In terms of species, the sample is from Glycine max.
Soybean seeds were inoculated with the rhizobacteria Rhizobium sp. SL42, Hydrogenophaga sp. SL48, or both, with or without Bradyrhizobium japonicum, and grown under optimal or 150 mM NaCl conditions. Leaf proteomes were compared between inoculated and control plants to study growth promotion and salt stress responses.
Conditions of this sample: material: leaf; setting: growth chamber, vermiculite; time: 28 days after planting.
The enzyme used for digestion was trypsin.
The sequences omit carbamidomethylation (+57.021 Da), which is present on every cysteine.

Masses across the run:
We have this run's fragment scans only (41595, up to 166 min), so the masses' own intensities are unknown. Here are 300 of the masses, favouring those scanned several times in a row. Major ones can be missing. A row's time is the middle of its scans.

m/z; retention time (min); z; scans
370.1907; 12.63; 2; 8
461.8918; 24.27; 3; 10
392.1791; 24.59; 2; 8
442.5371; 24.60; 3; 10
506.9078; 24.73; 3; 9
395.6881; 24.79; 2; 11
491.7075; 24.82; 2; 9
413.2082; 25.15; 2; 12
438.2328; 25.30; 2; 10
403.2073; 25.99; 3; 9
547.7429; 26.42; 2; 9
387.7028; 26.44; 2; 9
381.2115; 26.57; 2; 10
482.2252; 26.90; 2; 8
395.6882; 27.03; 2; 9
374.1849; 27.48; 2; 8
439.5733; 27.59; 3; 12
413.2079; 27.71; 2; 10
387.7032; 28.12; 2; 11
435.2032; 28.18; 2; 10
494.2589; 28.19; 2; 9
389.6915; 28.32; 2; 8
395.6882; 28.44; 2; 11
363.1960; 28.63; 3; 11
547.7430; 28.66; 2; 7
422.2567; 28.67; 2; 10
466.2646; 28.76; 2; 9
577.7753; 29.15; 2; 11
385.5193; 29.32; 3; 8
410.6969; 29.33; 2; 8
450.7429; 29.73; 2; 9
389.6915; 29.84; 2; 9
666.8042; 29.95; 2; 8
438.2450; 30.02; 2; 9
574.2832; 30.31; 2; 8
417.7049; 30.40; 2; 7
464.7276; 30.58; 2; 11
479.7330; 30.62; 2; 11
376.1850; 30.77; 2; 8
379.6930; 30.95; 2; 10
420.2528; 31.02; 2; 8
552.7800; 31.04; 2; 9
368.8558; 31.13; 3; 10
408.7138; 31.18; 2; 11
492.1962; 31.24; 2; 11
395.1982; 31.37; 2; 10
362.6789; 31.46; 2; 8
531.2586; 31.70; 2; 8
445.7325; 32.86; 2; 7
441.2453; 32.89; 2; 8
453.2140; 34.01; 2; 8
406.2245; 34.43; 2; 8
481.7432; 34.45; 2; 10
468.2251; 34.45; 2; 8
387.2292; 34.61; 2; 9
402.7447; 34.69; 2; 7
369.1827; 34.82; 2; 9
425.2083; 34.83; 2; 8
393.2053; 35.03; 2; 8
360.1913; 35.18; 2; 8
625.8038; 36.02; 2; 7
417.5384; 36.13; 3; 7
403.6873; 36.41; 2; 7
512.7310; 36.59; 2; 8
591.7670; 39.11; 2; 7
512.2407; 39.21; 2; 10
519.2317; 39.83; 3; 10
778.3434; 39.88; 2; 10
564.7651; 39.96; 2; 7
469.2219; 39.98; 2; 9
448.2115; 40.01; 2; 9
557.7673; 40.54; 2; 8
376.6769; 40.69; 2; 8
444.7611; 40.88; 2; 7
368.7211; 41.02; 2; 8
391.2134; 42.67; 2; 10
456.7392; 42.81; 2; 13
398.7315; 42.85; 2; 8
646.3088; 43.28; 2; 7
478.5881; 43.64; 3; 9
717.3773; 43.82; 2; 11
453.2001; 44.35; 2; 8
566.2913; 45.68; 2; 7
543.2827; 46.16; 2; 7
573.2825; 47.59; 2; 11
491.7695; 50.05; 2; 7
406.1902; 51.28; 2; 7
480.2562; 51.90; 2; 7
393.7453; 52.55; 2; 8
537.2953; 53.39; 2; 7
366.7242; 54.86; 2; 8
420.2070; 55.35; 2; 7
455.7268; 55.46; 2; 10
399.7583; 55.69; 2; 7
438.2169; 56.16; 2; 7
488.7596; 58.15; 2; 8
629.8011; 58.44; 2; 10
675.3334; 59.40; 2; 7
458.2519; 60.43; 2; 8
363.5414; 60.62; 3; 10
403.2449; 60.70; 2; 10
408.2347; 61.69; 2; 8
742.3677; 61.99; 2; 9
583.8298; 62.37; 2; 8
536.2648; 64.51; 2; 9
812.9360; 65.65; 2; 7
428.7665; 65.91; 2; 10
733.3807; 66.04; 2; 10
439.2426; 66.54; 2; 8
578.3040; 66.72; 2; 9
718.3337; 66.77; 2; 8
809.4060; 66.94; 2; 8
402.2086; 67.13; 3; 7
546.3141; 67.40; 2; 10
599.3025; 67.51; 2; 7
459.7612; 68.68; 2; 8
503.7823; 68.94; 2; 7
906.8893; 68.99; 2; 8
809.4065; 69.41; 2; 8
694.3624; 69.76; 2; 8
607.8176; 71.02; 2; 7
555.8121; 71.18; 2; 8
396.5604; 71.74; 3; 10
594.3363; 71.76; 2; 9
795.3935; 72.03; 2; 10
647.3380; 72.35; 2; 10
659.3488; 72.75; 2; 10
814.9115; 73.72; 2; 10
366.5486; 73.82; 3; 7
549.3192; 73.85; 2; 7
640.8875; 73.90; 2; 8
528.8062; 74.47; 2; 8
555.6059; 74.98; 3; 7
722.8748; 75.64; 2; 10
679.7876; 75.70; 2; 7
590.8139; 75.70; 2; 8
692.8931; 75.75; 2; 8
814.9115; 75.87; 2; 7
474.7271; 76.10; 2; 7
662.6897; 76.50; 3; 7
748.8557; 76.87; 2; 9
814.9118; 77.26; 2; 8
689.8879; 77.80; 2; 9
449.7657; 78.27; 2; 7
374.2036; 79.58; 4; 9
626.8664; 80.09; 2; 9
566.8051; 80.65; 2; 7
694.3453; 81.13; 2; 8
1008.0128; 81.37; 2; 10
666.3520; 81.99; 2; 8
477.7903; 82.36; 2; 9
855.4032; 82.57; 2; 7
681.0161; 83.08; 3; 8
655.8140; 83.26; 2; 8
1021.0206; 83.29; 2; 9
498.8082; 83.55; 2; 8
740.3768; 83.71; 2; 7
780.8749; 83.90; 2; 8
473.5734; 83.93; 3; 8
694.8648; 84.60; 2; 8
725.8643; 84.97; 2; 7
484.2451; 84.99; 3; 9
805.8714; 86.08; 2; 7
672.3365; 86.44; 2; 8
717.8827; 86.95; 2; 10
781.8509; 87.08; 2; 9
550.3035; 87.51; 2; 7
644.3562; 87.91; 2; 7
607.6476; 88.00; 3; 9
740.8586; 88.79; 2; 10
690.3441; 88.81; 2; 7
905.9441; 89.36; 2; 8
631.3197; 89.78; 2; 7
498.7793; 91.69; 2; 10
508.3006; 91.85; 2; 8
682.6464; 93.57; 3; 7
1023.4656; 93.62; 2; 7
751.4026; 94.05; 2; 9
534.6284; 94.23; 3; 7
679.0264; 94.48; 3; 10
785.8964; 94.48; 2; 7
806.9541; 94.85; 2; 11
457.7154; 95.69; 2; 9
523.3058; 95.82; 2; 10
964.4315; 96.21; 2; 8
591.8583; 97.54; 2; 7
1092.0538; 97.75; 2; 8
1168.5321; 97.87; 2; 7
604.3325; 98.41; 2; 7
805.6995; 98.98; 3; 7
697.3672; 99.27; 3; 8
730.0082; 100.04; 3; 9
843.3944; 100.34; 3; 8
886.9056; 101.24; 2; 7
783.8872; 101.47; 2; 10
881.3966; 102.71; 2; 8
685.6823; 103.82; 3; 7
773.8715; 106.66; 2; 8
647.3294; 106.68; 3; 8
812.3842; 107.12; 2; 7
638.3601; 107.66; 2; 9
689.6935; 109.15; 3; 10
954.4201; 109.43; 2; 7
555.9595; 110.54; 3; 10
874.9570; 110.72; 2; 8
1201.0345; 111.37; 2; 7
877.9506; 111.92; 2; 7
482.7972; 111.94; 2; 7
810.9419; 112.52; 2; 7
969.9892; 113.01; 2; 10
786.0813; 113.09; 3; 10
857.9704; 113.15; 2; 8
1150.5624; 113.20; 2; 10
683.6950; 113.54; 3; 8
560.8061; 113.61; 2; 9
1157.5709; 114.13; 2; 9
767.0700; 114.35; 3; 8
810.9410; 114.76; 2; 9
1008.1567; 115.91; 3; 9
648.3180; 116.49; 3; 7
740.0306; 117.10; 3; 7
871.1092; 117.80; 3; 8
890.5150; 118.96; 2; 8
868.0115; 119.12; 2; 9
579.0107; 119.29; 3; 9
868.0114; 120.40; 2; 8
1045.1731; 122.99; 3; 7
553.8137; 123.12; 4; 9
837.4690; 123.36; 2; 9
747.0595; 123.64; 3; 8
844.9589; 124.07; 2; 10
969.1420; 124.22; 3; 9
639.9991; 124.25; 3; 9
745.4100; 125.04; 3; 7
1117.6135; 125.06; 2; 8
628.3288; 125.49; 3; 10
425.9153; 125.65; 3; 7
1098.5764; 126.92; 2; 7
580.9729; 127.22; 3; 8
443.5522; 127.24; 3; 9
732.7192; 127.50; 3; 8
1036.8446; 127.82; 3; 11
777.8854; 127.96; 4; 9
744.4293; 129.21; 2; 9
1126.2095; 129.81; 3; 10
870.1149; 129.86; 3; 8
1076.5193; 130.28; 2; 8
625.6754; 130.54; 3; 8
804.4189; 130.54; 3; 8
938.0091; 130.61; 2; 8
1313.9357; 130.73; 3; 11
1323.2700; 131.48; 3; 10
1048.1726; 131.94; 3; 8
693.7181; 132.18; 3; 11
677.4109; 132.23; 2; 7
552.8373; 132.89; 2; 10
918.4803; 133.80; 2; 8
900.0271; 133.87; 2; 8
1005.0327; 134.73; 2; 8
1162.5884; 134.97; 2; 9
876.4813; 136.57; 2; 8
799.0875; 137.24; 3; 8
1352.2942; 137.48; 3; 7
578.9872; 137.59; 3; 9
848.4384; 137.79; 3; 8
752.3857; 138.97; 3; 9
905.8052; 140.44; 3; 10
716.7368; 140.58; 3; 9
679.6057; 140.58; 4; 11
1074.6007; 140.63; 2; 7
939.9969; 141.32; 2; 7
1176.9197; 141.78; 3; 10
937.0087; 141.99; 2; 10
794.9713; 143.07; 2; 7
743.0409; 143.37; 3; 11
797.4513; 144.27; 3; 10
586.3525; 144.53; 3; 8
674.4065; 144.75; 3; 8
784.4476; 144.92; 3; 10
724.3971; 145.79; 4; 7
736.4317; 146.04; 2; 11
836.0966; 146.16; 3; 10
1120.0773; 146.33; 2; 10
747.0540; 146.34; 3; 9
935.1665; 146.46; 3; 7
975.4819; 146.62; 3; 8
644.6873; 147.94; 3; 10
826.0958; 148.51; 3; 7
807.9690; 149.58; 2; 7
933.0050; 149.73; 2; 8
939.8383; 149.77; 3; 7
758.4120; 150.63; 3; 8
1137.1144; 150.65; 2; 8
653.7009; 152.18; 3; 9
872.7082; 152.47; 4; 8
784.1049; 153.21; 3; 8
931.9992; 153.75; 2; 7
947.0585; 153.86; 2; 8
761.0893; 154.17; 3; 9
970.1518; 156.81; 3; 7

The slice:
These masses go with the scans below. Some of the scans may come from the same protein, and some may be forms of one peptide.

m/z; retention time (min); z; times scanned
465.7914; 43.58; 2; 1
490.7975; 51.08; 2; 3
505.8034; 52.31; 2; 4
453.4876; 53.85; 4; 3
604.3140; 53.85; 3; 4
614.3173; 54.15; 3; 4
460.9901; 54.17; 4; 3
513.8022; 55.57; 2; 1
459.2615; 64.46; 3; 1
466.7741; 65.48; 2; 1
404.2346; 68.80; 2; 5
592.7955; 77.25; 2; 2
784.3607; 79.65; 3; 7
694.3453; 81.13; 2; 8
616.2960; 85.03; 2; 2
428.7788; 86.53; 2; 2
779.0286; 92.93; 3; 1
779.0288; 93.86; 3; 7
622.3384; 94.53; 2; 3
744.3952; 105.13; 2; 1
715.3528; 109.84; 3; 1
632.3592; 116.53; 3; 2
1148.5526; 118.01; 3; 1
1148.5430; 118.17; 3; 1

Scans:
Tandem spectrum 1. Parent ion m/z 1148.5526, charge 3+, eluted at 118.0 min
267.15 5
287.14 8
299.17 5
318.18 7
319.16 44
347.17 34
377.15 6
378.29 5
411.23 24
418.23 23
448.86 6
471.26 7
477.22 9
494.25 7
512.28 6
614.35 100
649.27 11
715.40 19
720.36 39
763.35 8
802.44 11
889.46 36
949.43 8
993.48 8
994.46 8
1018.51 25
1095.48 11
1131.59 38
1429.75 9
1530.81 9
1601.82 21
Fragment annotation: 614.35 [y6+], 319.16 [y3+], 1131.59 [y11+], 889.46 [y9+], 347.17 [b3+], 1018.51 [y10+], 411.23 [int(PVVD)], 418.23 [y4+], 1601.82 [y16+], 715.40 [y7+], 1095.48 [b10+], 802.44 [y8+], 477.22 [b4-NH3+], 1429.75 [y14+], 1530.81 [y15+], 287.14 [int(GQT)], 763.35 [b7-NH3+], 494.25 [b4+], 377.15 [int(GGFD)], 299.17 [int(ANI)]
Plausible peptides:
1) QAFFGQTDAEGGFDSNAVATANILESSTPVVDGK (prob. 90%)

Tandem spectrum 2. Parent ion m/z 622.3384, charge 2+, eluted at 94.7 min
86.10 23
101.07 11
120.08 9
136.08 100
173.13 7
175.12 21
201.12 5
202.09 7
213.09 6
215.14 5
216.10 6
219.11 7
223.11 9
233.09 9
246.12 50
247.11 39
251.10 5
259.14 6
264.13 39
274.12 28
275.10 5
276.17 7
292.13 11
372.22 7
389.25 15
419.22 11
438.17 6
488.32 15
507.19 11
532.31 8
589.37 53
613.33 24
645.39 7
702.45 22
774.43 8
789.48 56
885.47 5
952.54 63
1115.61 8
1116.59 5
Fragment annotation: 136.08 [Y immonium], 952.54 [y8+], 789.48 [y7+], 589.37 [y5+], 264.13 [a2+], 274.12 [b2-H2O+], 613.33 [precursor-H2O++], 86.10 [L/I immonium], 702.45 [y6+], 175.12 [y1+], 389.25 [y3+], 488.32 [y4+], 101.07 [a1+], 292.13 [b2+], 223.11 [int(YS-CO)], 233.09 [int(YS-H2O)], 1115.61 [y9+], 372.22 [y3-NH3+], 276.17 [y2+], 173.13 [int(SL-CO)], 259.14 [y2-NH3+], 438.17 [b3-NH3+], 251.10 [int(YS)], 201.12 [int(SL)], 215.14 [int(LT)], 275.10 [b2-NH3+]
Plausible peptides:
1) QYYSLTVLTR (prob. 99%)
Likely co-fragmented peptide: ETLQEIIGSGAK [z=2] - 419.22 [y5+], 532.31 [y6+], 645.39 [y7+], 774.43 [y8+]

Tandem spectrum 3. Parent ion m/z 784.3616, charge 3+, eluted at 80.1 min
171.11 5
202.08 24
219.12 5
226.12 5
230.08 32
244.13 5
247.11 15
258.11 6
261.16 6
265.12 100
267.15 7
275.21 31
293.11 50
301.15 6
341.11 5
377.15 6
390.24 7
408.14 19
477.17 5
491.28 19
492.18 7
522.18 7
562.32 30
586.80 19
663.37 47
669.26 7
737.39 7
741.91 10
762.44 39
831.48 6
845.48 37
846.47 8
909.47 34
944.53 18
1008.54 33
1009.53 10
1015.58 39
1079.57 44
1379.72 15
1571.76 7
Fragment annotation: 265.12 [a2+], 293.11 [b2+], 663.37 [y6+], 1079.57 [y10+], 762.44 [y7+], 1015.58 [y10-CH4SO+], 909.47 [y8+], 1008.54 [y9+], 230.08 [int(DN)], 275.21 [y2+], 562.32 [y5+], 202.08 [int(SN)], 408.14 [b3+], 491.28 [y4+], 247.11 [int(VM(+15.99))], 1379.72 [y13+], 669.26 [b5+], 390.24 [y3+], 522.18 [b4+], 492.18 [int(DNFD)], 377.15 [int(DNF)], 301.15 [int(SNV)], 244.13 [int(DK)], 219.12 [int(VM(+15.99)-CO)], 171.11 [int(VA)]
Plausible peptides:
1) YEDNFDSTSNVAVM(+15.99)VTATDKK (prob. 99%)

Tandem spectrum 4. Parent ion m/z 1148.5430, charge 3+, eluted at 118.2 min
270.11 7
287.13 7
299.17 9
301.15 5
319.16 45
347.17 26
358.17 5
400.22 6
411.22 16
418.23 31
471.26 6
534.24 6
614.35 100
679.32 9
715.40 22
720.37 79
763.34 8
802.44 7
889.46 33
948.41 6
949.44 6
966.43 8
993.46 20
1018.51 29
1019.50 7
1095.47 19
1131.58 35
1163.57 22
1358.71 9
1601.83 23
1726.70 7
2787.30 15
The same precursor as scan 1 and at about the same time. Shared peaks include that scan's y4+, y6+, y7+, y8+, y9+, y10+, y11+ and y16+.
Fragment annotation: 614.35 [y6+], 319.16 [y3+], 1131.58 [y11+], 889.46 [y9+], 418.23 [y4+], 1018.51 [y10+], 347.17 [b3+], 1601.83 [y16+], 715.40 [y7+], 1095.47 [b10+], 411.22 [int(PVVD)], 299.17 [y6-NH3++], 1358.71 [y13+], 679.32 [b6+], 763.34 [b7-NH3+], 966.43 [b9+], 1726.70 [b17-NH3+], 287.13 [int(GQT)], 802.44 [y8+], 948.41 [b9-H2O+], 400.22 [y4-H2O+], 534.24 [b5-NH3+], 358.17 [int(ATAN)], 301.15 [y3-H2O+]
Plausible peptides:
1) QAFFGQTDAEGGFDSNAVATANILESSTPVVDGK (prob. 90%)

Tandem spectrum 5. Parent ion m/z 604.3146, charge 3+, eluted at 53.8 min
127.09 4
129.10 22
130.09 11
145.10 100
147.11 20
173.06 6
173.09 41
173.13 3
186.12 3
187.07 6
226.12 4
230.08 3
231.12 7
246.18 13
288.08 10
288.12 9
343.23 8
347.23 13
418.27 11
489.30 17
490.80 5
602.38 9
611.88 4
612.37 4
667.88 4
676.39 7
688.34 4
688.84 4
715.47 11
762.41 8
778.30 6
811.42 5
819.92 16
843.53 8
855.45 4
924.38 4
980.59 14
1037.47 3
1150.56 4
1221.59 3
Fragment annotation: 145.10 [a2+], 173.09 [b2+], 129.10 [y1-H2O+], 147.11 [y1+], 489.30 [y5+], 819.92 [y16++], 980.59 [y9+], 347.23 [y3+], 246.18 [y2+], 715.47 [y7+], 130.09 [y1-NH3+], 418.27 [y4+], 288.08 [int(DGD)], 288.12 [b3+], 602.38 [y6+], 843.53 [y8+], 762.41 [y15++], 676.39 [y13++], 187.07 [int(AD)], 173.06 [int(DG)], 490.80 [y9++], 688.84 [b14-H2O++ 13C], 688.34 [b14-H2O++], 855.45 [y17++], 186.12 [int(GK)]
Plausible peptides:
1) TADGDEGGKHQLIAATVK (prob. 99%)

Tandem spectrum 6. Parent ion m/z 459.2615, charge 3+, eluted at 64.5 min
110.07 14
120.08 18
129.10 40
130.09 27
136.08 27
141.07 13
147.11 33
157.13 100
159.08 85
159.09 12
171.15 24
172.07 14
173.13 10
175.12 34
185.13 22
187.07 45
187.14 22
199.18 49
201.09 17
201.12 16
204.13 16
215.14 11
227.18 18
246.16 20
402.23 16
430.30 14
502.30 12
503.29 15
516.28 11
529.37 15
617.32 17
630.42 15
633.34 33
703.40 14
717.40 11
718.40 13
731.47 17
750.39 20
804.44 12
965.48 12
Fragment annotation: 157.13 [a2+], 129.10 [y1-H2O+], 147.11 [y1+], 130.09 [y1-NH3+], 185.13 [b2+], 750.39 [y7+], 204.13 [y2+], 402.23 [y4+], 110.07 [H immonium], 965.48 [y9+], 516.28 [y5+]
Plausible peptides:
1) AILINTPHNPTGK (prob. 99%)

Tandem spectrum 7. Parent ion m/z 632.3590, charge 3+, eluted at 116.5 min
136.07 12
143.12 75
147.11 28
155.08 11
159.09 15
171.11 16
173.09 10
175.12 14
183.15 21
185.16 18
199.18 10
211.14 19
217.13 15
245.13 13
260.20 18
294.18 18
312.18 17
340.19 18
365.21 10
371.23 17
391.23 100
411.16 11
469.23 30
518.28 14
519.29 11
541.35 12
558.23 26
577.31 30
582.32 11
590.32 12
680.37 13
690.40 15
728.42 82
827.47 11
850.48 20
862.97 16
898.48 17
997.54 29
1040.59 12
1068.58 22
Fragment annotation: 728.42 [y6+], 143.12 [a2+], 469.23 [int(PLEE)], 997.54 [b9+], 147.11 [y1+], 1068.58 [b10+], 183.15 [int(PL-CO)], 850.48 [b8+], 211.14 [int(PL)], 260.20 [y2+], 340.19 [int(PLE)], 371.23 [y3-H2O+], 171.11 [b2+], 862.97 [y15++], 518.28 [y4+], 1040.59 [a10+], 541.35 [b5+]
Plausible peptides:
1) GITLRPPDFAVPLEELK (prob. 99%)

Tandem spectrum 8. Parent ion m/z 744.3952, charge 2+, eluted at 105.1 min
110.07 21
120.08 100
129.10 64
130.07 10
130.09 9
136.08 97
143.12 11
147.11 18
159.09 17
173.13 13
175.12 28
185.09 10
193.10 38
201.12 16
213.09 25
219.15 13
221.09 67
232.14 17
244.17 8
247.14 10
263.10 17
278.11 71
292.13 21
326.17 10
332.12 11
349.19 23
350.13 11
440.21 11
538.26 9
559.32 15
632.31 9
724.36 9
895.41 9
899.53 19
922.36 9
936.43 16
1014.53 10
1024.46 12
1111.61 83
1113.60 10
Fragment annotation: 136.08 [Y immonium], 1111.61 [y10+], 278.11 [b3+], 221.09 [b2+], 193.10 [a2+], 175.12 [y1+], 213.09 [int(PD)], 899.53 [y8+], 559.32 [y5+], 440.21 [int(PDLN)], 1113.60 [b11+], 185.09 [int(PD-CO)], 326.17 [int(PDL)]
Plausible peptides:
1) GYGVPDLNIAIAER (prob. 99%)

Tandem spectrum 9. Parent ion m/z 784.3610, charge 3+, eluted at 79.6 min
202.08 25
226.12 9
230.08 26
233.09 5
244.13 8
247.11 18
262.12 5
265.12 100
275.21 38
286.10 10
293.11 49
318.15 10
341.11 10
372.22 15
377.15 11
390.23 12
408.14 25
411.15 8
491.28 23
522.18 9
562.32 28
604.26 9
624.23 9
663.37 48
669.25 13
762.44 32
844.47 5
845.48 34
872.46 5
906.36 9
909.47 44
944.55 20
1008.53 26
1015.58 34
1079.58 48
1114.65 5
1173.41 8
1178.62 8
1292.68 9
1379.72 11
The same precursor as scan 3. Shared peaks include that scan's y4+, y5+, y6+, y7+, y8+, y9+, y10+ and y13+.
Fragment annotation: 265.12 [a2+], 293.11 [b2+], 1079.58 [y10+], 663.37 [y6+], 909.47 [y8+], 275.21 [y2+], 1015.58 [y10-CH4SO+], 845.48 [y8-CH4SO+], 762.44 [y7+], 562.32 [y5+], 230.08 [int(DN)], 1008.53 [y9+], 202.08 [int(SN)], 408.14 [b3+], 491.28 [y4+], 247.11 [int(VM(+15.99))], 372.22 [y3-H2O+], 669.25 [b5+], 390.23 [y3+], 1379.72 [y13+], 377.15 [int(DNF)], 318.15 [int(AVM(+15.99))], 522.18 [b4+], 1292.68 [y12+], 244.13 [int(DK)], 1114.65 [y11-CH4SO+], 262.12 [int(NF)]
Plausible peptides:
1) YEDNFDSTSNVAVM(+15.99)VTATDKK (prob. 99%)

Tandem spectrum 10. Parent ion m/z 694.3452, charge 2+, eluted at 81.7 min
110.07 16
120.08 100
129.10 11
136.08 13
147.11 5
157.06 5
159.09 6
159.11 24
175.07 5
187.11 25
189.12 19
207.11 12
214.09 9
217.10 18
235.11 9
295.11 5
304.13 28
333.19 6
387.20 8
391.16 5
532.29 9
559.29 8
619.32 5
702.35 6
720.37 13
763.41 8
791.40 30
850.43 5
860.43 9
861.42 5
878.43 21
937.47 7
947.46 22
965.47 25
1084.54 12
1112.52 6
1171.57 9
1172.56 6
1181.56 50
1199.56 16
Fragment annotation: 120.08 [F immonium], 1181.56 [b11-H2O+], 791.40 [b7+], 965.47 [b9+], 187.11 [int(SV)], 159.11 [int(SV-CO)], 947.46 [b9-H2O+], 878.43 [b8+], 189.12 [y2+], 217.10 [int(SF-H2O)], 1199.56 [b11+], 720.37 [b6+], 207.11 [int(SF-CO)], 860.43 [b8-H2O+], 532.29 [b4+], 235.11 [int(SF)], 1171.57 [a11+], 763.41 [a7+], 387.20 [b7-H2O++], 937.47 [a9+], 702.35 [b6-H2O+], 175.07 [int(SS)], 619.32 [b5+], 157.06 [int(SS-H2O)]
Plausible peptides:
1) RFVESTASSFSVA (prob. 99%)

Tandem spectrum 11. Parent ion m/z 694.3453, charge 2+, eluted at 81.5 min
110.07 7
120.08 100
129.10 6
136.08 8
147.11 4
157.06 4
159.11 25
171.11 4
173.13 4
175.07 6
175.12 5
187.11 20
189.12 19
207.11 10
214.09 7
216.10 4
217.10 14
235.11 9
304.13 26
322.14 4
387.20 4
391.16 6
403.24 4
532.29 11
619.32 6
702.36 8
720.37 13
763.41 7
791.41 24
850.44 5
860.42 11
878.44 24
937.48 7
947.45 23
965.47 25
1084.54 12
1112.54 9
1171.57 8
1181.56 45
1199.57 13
The same precursor as scan 10 and at about the same time. Shared peaks include that scan's b4+, b5+, b6+, b7+, b8+, b9+, b11+ and y2+.
Fragment annotation: 120.08 [F immonium], 1181.56 [b11-H2O+], 304.13 [int(SSF-H2O)], 965.47 [b9+], 159.11 [int(SV-CO)], 791.41 [b7+], 878.44 [b8+], 947.45 [b9-H2O+], 187.11 [int(SV)], 189.12 [y2+], 217.10 [int(SF-H2O)], 720.37 [b6+], 1199.57 [b11+], 1084.54 [a10+], 860.42 [b8-H2O+], 532.29 [b4+], 207.11 [int(SF-CO)], 235.11 [int(SF)], 1112.54 [b10+], 1171.57 [a11+], 702.36 [b6-H2O+], 763.41 [a7+], 619.32 [b5+], 175.07 [int(SS)], 850.44 [a8+], 322.14 [int(SSF)], 157.06 [int(SS-H2O)], 403.24 [b3+], 171.11 [y2-H2O+], 387.20 [b7-H2O++]
Plausible peptides:
1) RFVESTASSFSVA (prob. 99%)

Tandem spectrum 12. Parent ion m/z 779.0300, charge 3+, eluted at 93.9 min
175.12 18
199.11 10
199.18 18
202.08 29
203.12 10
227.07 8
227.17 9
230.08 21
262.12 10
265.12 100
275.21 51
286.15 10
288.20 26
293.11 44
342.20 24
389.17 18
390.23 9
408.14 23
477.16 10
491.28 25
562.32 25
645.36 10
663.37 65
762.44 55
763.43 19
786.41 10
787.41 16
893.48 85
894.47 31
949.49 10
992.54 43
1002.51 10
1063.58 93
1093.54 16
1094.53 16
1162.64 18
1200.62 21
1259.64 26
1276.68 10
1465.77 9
Compared with scan 9, this peptide measures about 15.99 Da lighter. Recurring here: that scan's b2+, b3+, y2+, y3+, y4+, y5+, y6+ and y7+. Shifted by that mass: scan 9's y8+ to 893.48, y9+ to 992.54, y10+ to 1063.58.
Fragment annotation: 265.12 [a2+], 1063.58 [y10+], 893.48 [y8+], 663.37 [y6+], 762.44 [y7+], 275.21 [y2+], 293.11 [b2+], 992.54 [y9+], 202.08 [int(SN)], 562.32 [y5+], 491.28 [y4+], 408.14 [b3+], 230.08 [int(DN)], 389.17 [int(TATD)], 262.12 [int(NF)], 645.36 [y6-H2O+], 390.23 [y3+]
Plausible peptides:
1) YEDNFDSTSNVAVMVTATDKK (prob. 99%)

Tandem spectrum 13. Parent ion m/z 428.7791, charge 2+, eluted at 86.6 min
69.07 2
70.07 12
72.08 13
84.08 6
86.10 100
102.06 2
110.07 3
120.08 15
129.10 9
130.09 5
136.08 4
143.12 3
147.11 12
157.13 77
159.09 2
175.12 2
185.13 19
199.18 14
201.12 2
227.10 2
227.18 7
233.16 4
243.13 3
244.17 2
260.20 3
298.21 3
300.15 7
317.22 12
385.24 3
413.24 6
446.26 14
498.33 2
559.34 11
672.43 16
Fragment annotation: 86.10 [L/I immonium], 157.13 [a2+], 185.13 [b2+], 672.43 [y6+], 446.26 [y4+], 199.18 [int(IL-CO)], 147.11 [y1+], 317.22 [y3+], 559.34 [y5+], 129.10 [y1-H2O+], 227.18 [int(IL)], 300.15 [int(IEG)], 413.24 [int(LIEG)], 84.08 [K-NH3 immonium], 130.09 [y1-NH3+], 260.20 [y2+], 243.13 [int(IE)], 298.21 [b3+], 102.06 [E immonium]
Plausible peptides:
1) AILIEGLK (prob. 99%)

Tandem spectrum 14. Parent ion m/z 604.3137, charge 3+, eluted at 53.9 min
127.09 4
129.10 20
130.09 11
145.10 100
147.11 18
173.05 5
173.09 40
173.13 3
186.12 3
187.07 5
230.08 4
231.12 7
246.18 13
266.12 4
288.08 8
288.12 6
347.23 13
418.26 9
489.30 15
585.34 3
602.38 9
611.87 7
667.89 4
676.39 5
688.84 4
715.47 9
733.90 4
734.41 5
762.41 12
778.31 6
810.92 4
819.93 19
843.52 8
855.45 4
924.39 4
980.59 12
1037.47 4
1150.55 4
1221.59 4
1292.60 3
The same precursor as scan 5 and at about the same time. Shared peaks include that scan's y6+, y7+, y8+, y9+, y13++, y15++, y16++ and y17++.
Fragment annotation: 145.10 [a2+], 173.09 [b2+], 129.10 [y1-H2O+], 819.93 [y16++], 147.11 [y1+], 489.30 [y5+], 246.18 [y2+], 347.23 [y3+], 762.41 [y15++], 980.59 [y9+], 130.09 [y1-NH3+], 418.26 [y4+], 602.38 [y6+], 715.47 [y7+], 288.08 [int(DGD)], 843.52 [y8+], 611.87 [y12++], 288.12 [b3+], 676.39 [y13++], 173.05 [int(DG)], 187.07 [int(AD)], 810.92 [y16-H2O++], 855.45 [y17++], 733.90 [y14++], 266.12 [int(HQ)], 186.12 [int(GK)]
Plausible peptides:
1) TADGDEGGKHQLIAATVK (prob. 99%)

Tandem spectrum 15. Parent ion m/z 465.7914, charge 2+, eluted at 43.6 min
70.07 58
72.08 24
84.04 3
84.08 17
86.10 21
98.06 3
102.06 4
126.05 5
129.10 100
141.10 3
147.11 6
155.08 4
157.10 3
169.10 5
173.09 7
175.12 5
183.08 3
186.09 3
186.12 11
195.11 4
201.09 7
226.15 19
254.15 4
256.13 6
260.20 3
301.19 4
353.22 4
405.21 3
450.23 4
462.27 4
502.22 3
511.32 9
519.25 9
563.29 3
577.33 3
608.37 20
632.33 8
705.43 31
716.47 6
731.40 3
Fragment annotation: 129.10 [y1-H2O+], 70.07 [P immonium], 705.43 [y7+], 86.10 [L/I immonium], 608.37 [y6+], 226.15 [b2+], 84.08 [K-NH3 immonium], 511.32 [y5+], 147.11 [y1+], 301.19 [y3+], 353.22 [y7++], 462.27 [int(PPPIG)]
Plausible peptides:
1) PKPPPIGPK (prob. 80%)

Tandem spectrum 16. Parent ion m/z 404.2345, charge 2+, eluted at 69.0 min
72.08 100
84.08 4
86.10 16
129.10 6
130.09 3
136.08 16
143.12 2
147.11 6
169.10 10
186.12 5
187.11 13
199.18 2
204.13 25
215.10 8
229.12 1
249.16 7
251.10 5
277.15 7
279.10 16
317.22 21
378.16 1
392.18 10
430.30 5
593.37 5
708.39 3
Fragment annotation: 72.08 [V immonium], 204.13 [y2+], 317.22 [y3+], 136.08 [Y immonium], 279.10 [int(DY)], 86.10 [L/I immonium], 187.11 [a2+], 392.18 [int(DYL)], 215.10 [b2+], 249.16 [int(YL-CO)], 277.15 [int(YL)], 129.10 [y1-H2O+], 147.11 [y1+], 593.37 [y5+], 430.30 [y4+], 251.10 [int(DY-CO)], 186.12 [y2-H2O+], 84.08 [K-NH3 immonium], 130.09 [y1-NH3+], 708.39 [y6+], 378.16 [b3+]
Plausible peptides:
1) VDYLLGK (prob. 99%)

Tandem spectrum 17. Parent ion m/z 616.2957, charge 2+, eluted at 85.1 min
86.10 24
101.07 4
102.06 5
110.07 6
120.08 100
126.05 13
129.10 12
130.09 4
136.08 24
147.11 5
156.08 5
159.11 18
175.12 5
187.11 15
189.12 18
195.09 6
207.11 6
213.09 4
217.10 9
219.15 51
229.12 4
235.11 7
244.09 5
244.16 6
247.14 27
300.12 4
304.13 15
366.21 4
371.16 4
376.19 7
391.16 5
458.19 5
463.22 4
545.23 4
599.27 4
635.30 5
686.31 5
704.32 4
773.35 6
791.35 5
Relative to scan 10, this peptide measures about 156.10 Da lighter. Shared peaks include that scan's y2+. Shifted by that mass: scan 10's b4+ to 376.19 (b3+ here), b5+ to 463.22 (b4+ here), b7+ to 635.30 (b6+ here).
Fragment annotation: 120.08 [F immonium], 219.15 [a2+], 247.14 [b2+], 159.11 [int(SV-CO)], 189.12 [y2+], 187.11 [int(SV)], 217.10 [int(SF-H2O)], 235.11 [int(SF)], 376.19 [b3+], 207.11 [int(SF-CO)], 102.06 [E immonium], 791.35 [b8-H2O+], 635.30 [b6+], 229.12 [int(VE)], 463.22 [b4+], 704.32 [b7-H2O+]
Plausible peptides:
1) FVESTASSFSVA (prob. 90%)

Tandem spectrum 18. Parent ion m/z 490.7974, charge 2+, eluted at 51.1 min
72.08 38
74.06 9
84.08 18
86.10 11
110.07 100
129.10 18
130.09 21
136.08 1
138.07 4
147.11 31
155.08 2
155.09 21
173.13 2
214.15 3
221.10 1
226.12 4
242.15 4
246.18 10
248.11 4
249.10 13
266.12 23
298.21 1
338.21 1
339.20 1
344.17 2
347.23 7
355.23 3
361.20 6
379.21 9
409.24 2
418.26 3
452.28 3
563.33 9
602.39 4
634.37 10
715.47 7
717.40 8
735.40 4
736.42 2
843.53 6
Compared with scan 14, this peptide measures about 830.34 Da lighter. The peaks in common include scan 14's y1+, y2+, y3+, y4+, y6+, y7+ and y8+.
Fragment annotation: 110.07 [H immonium], 72.08 [V immonium], 147.11 [y1+], 266.12 [b2+], 130.09 [y1-NH3+], 129.10 [y1-H2O+], 84.08 [K-NH3 immonium], 249.10 [b2-NH3+], 86.10 [L/I immonium], 634.37 [b6+], 246.18 [y2+], 563.33 [b5+], 74.06 [T immonium], 379.21 [b3+], 717.40 [b7-H2O+], 715.47 [y7+], 347.23 [y3+], 361.20 [b3-H2O+], 843.53 [y8+], 602.39 [y6+], 242.15 [int(QL)], 248.11 [b2-H2O+], 418.26 [y4+], 214.15 [int(QL-CO)], 355.23 [int(QLI)], 298.21 [int(LIA)]
Plausible peptides:
1) HQLIAATVK (prob. 99%)

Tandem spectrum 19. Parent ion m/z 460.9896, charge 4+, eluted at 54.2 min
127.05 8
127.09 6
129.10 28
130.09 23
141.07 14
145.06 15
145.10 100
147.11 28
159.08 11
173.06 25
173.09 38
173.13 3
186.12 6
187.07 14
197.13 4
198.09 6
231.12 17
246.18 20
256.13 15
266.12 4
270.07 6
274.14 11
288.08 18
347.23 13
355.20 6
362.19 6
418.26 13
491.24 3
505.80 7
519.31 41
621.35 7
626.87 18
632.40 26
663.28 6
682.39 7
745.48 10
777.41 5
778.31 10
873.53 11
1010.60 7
Fragment annotation: 145.10 [a2+], 519.31 [y5+], 173.09 [b2+], 129.10 [y1-H2O+], 147.11 [y1+], 632.40 [y6+], 173.06 [int(DG)], 130.09 [y1-NH3+], 246.18 [y2+], 626.87 [y12++], 288.08 [int(DGD)], 256.13 [int(TAT-H2O)], 145.06 [int(DG-CO)], 187.07 [int(AD)], 347.23 [y3+], 418.26 [y4+], 274.14 [int(TAT)], 159.08 [int(AD-CO)], 873.53 [y8+], 745.48 [y7+], 682.39 [y13-H2O++], 1010.60 [y9+], 505.80 [y9++], 186.12 [int(GK)], 777.41 [y15++], 266.12 [int(HQ)]
Plausible peptides:
1) TADGDEGGKHQLITATVK (prob. 99%)

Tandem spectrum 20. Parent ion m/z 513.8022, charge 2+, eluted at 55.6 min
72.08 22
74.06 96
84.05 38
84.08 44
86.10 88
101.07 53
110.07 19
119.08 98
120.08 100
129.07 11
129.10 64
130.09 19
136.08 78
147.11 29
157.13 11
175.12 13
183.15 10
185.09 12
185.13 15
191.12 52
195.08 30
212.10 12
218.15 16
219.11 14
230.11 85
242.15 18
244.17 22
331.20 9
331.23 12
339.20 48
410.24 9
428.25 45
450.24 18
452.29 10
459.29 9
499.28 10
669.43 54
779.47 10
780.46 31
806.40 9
Fragment annotation: 74.06 [a1+], 86.10 [L/I immonium], 230.11 [b2+], 129.10 [y1-H2O+], 669.43 [y6+], 101.07 [Q immonium], 339.20 [int(QPL)], 84.08 [K-NH3 immonium], 84.05 [Q-NH3 immonium], 780.46 [y7-NH3+], 147.11 [y1+], 130.09 [y1-NH3+], 218.15 [y2+], 331.23 [y3+], 212.10 [b2-H2O+], 452.29 [int(PLQI)], 459.29 [y4+]
Plausible peptides:
1) TQQPLQIAK (prob. 99%)

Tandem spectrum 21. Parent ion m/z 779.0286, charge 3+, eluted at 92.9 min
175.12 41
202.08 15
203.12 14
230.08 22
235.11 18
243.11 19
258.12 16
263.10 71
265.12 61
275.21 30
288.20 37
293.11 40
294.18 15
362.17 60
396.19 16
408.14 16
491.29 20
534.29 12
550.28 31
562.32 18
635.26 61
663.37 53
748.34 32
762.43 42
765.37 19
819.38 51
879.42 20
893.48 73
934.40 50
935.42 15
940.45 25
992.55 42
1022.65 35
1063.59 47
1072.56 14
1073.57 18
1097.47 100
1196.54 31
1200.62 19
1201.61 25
Same precursor as scan 12. The peaks in common include scan 12's y2+, y4+, y5+, y6+, y7+, y8+, y9+ and y10+.
Fragment annotation: 893.48 [y8+], 265.12 [a2+], 663.37 [y6+], 1063.59 [y10+], 992.55 [y9+], 762.43 [y7+], 293.11 [b2+], 275.21 [y2+], 491.29 [y4+], 562.32 [y5+], 408.14 [b3+]
Plausible peptides:
1) YEDNFDSTSNVAVMVTATDKK (prob. 99%)

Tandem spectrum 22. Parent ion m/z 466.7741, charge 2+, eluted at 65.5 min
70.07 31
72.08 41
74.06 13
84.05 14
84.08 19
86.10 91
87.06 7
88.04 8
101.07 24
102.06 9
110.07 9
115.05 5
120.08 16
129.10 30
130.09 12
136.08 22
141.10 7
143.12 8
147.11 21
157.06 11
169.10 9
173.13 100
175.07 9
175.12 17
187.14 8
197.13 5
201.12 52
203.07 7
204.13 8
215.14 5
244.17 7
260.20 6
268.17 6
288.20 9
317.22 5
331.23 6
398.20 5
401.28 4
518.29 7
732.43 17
Fragment annotation: 173.13 [a2+], 86.10 [L/I immonium], 201.12 [b2+], 72.08 [V immonium], 129.10 [y1-H2O+], 147.11 [y1+], 84.08 [K-NH3 immonium], 732.43 [y7+], 74.06 [a1+], 130.09 [y1-NH3+], 204.13 [y2+], 187.14 [int(TL-CO)], 518.29 [y5+], 87.06 [N immonium], 215.14 [int(TL)], 197.13 [int(TL-H2O)], 317.22 [y3+]
Plausible peptides:
1) TVTLNSLGK (prob. 99%)

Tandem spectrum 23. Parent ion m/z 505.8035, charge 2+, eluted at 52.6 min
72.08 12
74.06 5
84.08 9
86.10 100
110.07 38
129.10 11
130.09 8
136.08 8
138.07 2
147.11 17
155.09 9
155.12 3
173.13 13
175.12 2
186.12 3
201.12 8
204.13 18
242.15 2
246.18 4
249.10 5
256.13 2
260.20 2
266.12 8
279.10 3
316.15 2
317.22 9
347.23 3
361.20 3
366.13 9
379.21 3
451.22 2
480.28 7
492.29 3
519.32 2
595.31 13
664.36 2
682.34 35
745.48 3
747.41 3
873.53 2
Against scan 19, the neutral mass is about 830.34 Da lighter. The peaks in common include that scan's y1+, y2+, y3+, y5+, y7+ and y8+.
Fragment annotation: 86.10 [L/I immonium], 110.07 [H immonium], 147.11 [y1+], 72.08 [V immonium], 129.10 [y1-H2O+], 84.08 [K-NH3 immonium], 201.12 [y4-NH3++], 130.09 [y1-NH3+], 266.12 [b2+], 249.10 [b2-NH3+], 74.06 [T immonium], 246.18 [y2+], 745.48 [y7+], 379.21 [b3+], 747.41 [b7-H2O+], 492.29 [b4+], 347.23 [y3+], 361.20 [b3-H2O+], 519.32 [y5+], 242.15 [int(QL)], 873.53 [y8+]
Plausible peptides:
1) HQLITATVK (prob. 99%)

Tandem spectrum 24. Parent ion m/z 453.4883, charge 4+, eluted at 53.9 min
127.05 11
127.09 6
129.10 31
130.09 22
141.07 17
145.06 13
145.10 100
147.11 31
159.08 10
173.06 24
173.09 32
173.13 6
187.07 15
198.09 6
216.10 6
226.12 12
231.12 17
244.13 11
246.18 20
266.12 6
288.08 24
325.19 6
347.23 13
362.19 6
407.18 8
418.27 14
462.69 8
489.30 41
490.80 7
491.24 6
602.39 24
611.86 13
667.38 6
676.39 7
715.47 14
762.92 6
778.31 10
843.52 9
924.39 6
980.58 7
Same neutral mass as scan 5, at another charge and at about the same time. The peaks in common include scan 5's y3+, y4+, y5+, y6+, y7+, y9+, y9++ and y13++.
Fragment annotation: 145.10 [a2+], 489.30 [y5+], 173.09 [b2+], 129.10 [y1-H2O+], 147.11 [y1+], 288.08 [int(DGD)], 602.39 [y6+], 173.06 [int(DG)], 130.09 [y1-NH3+], 246.18 [y2+], 187.07 [int(AD)], 715.47 [y7+], 418.27 [y4+], 347.23 [y3+], 611.86 [y12++], 145.06 [int(DG-CO)], 226.12 [int(AAT-H2O)], 244.13 [int(AAT)], 159.08 [int(AD-CO)], 676.39 [y13++], 980.58 [y9+], 490.80 [y9++], 667.38 [y13-H2O++], 266.12 [int(HQ)]
Plausible peptides:
1) TADGDEGGKHQLIAATVK (prob. 99%)

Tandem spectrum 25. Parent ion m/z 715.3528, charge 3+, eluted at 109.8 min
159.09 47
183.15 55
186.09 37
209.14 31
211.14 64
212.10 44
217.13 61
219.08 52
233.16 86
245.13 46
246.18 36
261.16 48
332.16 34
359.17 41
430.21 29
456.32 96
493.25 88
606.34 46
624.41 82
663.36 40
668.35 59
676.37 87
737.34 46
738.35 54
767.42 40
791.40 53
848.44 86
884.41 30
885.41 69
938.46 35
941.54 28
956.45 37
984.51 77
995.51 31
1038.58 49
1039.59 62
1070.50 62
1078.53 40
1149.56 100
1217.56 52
Fragment annotation: 1149.56 [y10+], 493.25 [b5+], 676.37 [y6+], 848.44 [b9+], 791.40 [y7+], 606.34 [b6+], 359.17 [int(FPN)], 663.36 [b7+], 246.18 [y2+], 938.46 [y8+], 995.51 [b10+], 430.21 [int(QGFP)]
Plausible peptides:
1) HGAINLGQGFPNFDGPEFVK (prob. 90%)

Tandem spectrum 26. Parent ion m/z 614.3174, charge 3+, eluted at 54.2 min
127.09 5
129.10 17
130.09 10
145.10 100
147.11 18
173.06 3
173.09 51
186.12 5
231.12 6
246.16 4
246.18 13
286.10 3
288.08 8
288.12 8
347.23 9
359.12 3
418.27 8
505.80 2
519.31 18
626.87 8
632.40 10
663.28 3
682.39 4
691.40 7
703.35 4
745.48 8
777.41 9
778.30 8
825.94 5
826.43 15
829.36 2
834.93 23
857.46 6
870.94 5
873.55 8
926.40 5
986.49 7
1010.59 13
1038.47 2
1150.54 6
Same neutral mass as scan 19, at another charge and at about the same time. Shared peaks include scan 19's y5+, y6+, y7+, y8+, y9+, y9++, y12++ and y15++.
Fragment annotation: 145.10 [a2+], 173.09 [b2+], 834.93 [y16++], 147.11 [y1+], 519.31 [y5+], 129.10 [y1-H2O+], 826.43 [y16-NH3++], 246.18 [y2+], 1010.59 [y9+], 632.40 [y6+], 130.09 [y1-NH3+], 347.23 [y3+], 777.41 [y15++], 288.12 [b3+], 288.08 [int(DGD)], 873.55 [y8+], 418.27 [y4+], 626.87 [y12++], 745.48 [y7+], 691.40 [y13++], 825.94 [y16-H2O++], 186.12 [int(GK)], 682.39 [y13-H2O++], 703.35 [b14-H2O++], 173.06 [int(DG)], 359.12 [int(ADGD)], 505.80 [y9++]
Plausible peptides:
1) TADGDEGGKHQLITATVK (prob. 99%)

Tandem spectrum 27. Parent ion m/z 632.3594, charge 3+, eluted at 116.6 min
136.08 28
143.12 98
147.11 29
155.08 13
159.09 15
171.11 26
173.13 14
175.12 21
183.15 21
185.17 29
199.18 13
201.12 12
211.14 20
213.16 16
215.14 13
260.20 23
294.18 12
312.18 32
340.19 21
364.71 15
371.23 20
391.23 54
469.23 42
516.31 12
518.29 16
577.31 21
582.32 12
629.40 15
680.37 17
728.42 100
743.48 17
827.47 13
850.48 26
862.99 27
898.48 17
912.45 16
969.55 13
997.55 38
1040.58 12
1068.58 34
The same precursor as scan 7 and at about the same time. Shared peaks include that scan's b8+, b9+, b10+, y1+, y2+, y4+, y6+ and y15++.
Fragment annotation: 728.42 [y6+], 143.12 [a2+], 469.23 [int(PLEE)], 997.55 [b9+], 1068.58 [b10+], 147.11 [y1+], 862.99 [y15++], 171.11 [b2+], 850.48 [b8+], 260.20 [y2+], 340.19 [int(PLE)], 183.15 [int(PL-CO)], 371.23 [y3-H2O+], 211.14 [int(PL)], 518.29 [y4+], 364.71 [y6++], 215.14 [int(IT)], 969.55 [a9+], 1040.58 [a10+], 582.32 [int(PLEEL)]
Plausible peptides:
1) GITLRPPDFAVPLEELK (prob. 99%)

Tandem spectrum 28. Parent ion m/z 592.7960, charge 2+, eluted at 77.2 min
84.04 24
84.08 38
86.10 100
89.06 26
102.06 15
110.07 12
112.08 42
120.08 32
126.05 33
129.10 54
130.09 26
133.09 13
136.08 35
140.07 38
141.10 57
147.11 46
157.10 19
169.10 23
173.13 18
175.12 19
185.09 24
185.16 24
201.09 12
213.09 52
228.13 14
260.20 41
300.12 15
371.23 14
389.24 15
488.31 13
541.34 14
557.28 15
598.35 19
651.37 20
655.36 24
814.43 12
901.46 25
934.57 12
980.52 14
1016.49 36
Fragment annotation: 86.10 [L/I immonium], 141.10 [a2+], 129.10 [y1-H2O+], 213.09 [int(PD)], 147.11 [y1+], 260.20 [y2+], 84.08 [K-NH3 immonium], 1016.49 [y8+], 136.08 [Y immonium], 130.09 [y1-NH3+], 901.46 [y7+], 185.09 [int(PD-CO)], 84.04 [E-H2O immonium], 169.10 [b2+], 651.37 [y5+], 300.12 [int(PDS)], 102.06 [E immonium], 389.24 [y3+], 557.28 [y9++], 371.23 [y3-H2O+], 488.31 [y4+], 814.43 [y6+]
Plausible peptides:
1) APDSYYVELK (prob. 99%)

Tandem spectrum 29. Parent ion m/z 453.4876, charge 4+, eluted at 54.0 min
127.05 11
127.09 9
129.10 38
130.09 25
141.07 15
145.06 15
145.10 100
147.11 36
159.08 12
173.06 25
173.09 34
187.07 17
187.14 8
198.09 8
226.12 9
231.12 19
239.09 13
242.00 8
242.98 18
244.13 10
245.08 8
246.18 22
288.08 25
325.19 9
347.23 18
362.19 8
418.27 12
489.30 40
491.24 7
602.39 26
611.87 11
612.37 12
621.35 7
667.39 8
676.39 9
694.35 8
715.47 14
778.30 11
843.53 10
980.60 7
Same neutral mass as scan 5, in a different charge state and at about the same time. Recurring here: scan 5's y3+, y4+, y5+, y6+, y7+, y8+, y9+ and y13++.
Fragment annotation: 145.10 [a2+], 489.30 [y5+], 129.10 [y1-H2O+], 147.11 [y1+], 173.09 [b2+], 602.39 [y6+], 173.06 [int(DG)], 130.09 [y1-NH3+], 288.08 [int(DGD)], 246.18 [y2+], 347.23 [y3+], 187.07 [int(AD)], 145.06 [int(DG-CO)], 715.47 [y7+], 159.08 [int(AD-CO)], 612.37 [y12++ 13C], 418.27 [y4+], 611.87 [y12++], 244.13 [int(AAT)], 843.53 [y8+], 226.12 [int(AAT-H2O)], 676.39 [y13++], 667.39 [y13-H2O++], 245.08 [int(DE)], 980.60 [y9+]
Plausible peptides:
1) TADGDEGGKHQLIAATVK (prob. 99%)

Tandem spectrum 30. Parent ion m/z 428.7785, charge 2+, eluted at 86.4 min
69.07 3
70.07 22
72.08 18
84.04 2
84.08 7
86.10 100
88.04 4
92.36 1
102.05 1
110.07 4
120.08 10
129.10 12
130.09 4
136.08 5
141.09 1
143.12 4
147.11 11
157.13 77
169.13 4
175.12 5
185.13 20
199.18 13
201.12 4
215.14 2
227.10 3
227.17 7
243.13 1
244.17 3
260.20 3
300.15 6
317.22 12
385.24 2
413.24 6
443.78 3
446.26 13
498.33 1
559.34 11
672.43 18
Same precursor as scan 13 and at about the same time. Recurring here: scan 13's b2+, y1+, y2+, y3+, y4+, y5+ and y6+.
Fragment annotation: 86.10 [L/I immonium], 157.13 [a2+], 185.13 [b2+], 672.43 [y6+], 199.18 [int(IL-CO)], 446.26 [y4+], 317.22 [y3+], 129.10 [y1-H2O+], 559.34 [y5+], 147.11 [y1+], 227.17 [int(IL)], 84.08 [K-NH3 immonium], 413.24 [int(LIEG)], 300.15 [int(IEG)], 130.09 [y1-NH3+], 260.20 [y2+], 84.04 [E-H2O immonium], 215.14 [int(IE-CO)], 243.13 [int(IE)], 102.05 [E immonium]
Plausible peptides:
1) AILIEGLK (prob. 99%)

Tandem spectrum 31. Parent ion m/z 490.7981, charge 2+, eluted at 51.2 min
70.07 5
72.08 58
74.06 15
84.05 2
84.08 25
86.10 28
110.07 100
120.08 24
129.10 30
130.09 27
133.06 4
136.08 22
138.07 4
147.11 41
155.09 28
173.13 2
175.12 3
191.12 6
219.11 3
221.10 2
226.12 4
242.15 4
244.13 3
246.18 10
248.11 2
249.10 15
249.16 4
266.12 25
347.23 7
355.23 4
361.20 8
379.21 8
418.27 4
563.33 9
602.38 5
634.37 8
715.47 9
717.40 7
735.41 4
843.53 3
The same precursor as scan 18 and at about the same time. The peaks in common include scan 18's b6+, y1+, y2+, y3+, y4+, y6+, y7+ and y8+.
Fragment annotation: 110.07 [H immonium], 72.08 [V immonium], 147.11 [y1+], 129.10 [y1-H2O+], 86.10 [L/I immonium], 130.09 [y1-NH3+], 84.08 [K-NH3 immonium], 266.12 [b2+], 249.10 [b2-NH3+], 74.06 [T immonium], 246.18 [y2+], 715.47 [y7+], 563.33 [b5+], 634.37 [b6+], 379.21 [b3+], 361.20 [b3-H2O+], 717.40 [b7-H2O+], 347.23 [y3+], 602.38 [y6+], 418.27 [y4+], 226.12 [int(AAT-H2O)], 242.15 [int(QL)], 355.23 [int(QLI)], 735.41 [b7+], 843.53 [y8+], 244.13 [int(AAT)], 84.05 [Q-NH3 immonium], 248.11 [b2-H2O+]
Plausible peptides:
1) HQLIAATVK (prob. 99%)

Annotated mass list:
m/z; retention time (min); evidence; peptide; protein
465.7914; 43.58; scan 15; PKPPPIGPK (uncertain); -
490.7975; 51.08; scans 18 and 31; HQLIAATVK; a variant or close relative of 23 kDa subunit of oxygen evolving system of photosystem II (I1N123)
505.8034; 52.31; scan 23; HQLITATVK; 23 kDa subunit of oxygen evolving system of photosystem II (I1N123)
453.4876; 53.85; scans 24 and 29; TADGDEGGKHQLIAATVK; a variant or close relative of 23 kDa subunit of oxygen evolving system of photosystem II (I1N123)
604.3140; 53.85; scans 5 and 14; TADGDEGGKHQLIAATVK; a variant or close relative of 23 kDa subunit of oxygen evolving system of photosystem II (I1N123)
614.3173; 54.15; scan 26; TADGDEGGKHQLITATVK; 23 kDa subunit of oxygen evolving system of photosystem II (I1N123)
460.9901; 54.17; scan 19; TADGDEGGKHQLITATVK; 23 kDa subunit of oxygen evolving system of photosystem II (I1N123)
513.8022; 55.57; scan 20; TQQPLQIAK; Aminotransferase class I/classII large domain-containing protein (I1KA75)
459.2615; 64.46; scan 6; AILINTPHNPTGK; Aminotransferase class I/classII large domain-containing protein (I1KA75)
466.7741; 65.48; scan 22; TVTLNSLGK; Aminotransferase class I/classII large domain-containing protein (I1KA75)
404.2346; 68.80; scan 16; VDYLLGK; 23 kDa subunit of oxygen evolving system of photosystem II (I1N123)
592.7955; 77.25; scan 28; APDSYYVELK; Aminotransferase class I/classII large domain-containing protein (I1KA75)
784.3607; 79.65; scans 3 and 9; YEDNFDSTSNVAVM(+15.99)VTATDKK; 23 kDa subunit of oxygen evolving system of photosystem II (I1N123)
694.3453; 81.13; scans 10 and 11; RFVESTASSFSVA; 23 kDa subunit of oxygen evolving system of photosystem II (I1N123)
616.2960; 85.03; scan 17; FVESTASSFSVA; 23 kDa subunit of oxygen evolving system of photosystem II (I1N123)
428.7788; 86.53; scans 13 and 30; AILIEGLK; Aminotransferase class I/classII large domain-containing protein (I1KA75)
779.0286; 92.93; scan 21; YEDNFDSTSNVAVMVTATDKK; 23 kDa subunit of oxygen evolving system of photosystem II (I1N123)
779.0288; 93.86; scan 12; YEDNFDSTSNVAVMVTATDKK; 23 kDa subunit of oxygen evolving system of photosystem II (I1N123)
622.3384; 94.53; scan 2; QYYSLTVLTR; 23 kDa subunit of oxygen evolving system of photosystem II (I1N123)
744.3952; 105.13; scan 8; GYGVPDLNIAIAER; Aminotransferase class I/classII large domain-containing protein (I1KA75)
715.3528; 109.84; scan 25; HGAINLGQGFPNFDGPEFVK; Aminotransferase class I/classII large domain-containing protein (I1KA75)
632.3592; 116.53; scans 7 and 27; GITLRPPDFAVPLEELK; Aminotransferase class I/classII large domain-containing protein (I1KA75)
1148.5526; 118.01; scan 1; QAFFGQTDAEGGFDSNAVATANILESSTPVVDGK; 23 kDa subunit of oxygen evolving system of photosystem II (I1N123)
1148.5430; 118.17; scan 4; QAFFGQTDAEGGFDSNAVATANILESSTPVVDGK; 23 kDa subunit of oxygen evolving system of photosystem II (I1N123)

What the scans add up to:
- Scans 1, 2, 3, 4, 5, 9, 10, 11, 12, 14, 16, 17, 18, 19, 21, 23, 24, 26, 29 and 31: 10 peptides of 23 kDa subunit of oxygen evolving system of photosystem II (GLYMA_18G114900, I1N123) or of its close relatives.
- Scans 6, 7, 8, 13, 20, 22, 25, 27, 28 and 30: 8 peptides of Aminotransferase class I/classII large domain-containing protein (LOC100818968, I1KA75). These scans cover residues 52-60, 80-99, 116-129, 191-207, 216-228, 277-285, 332-341 and 349-356 of its 439 residues.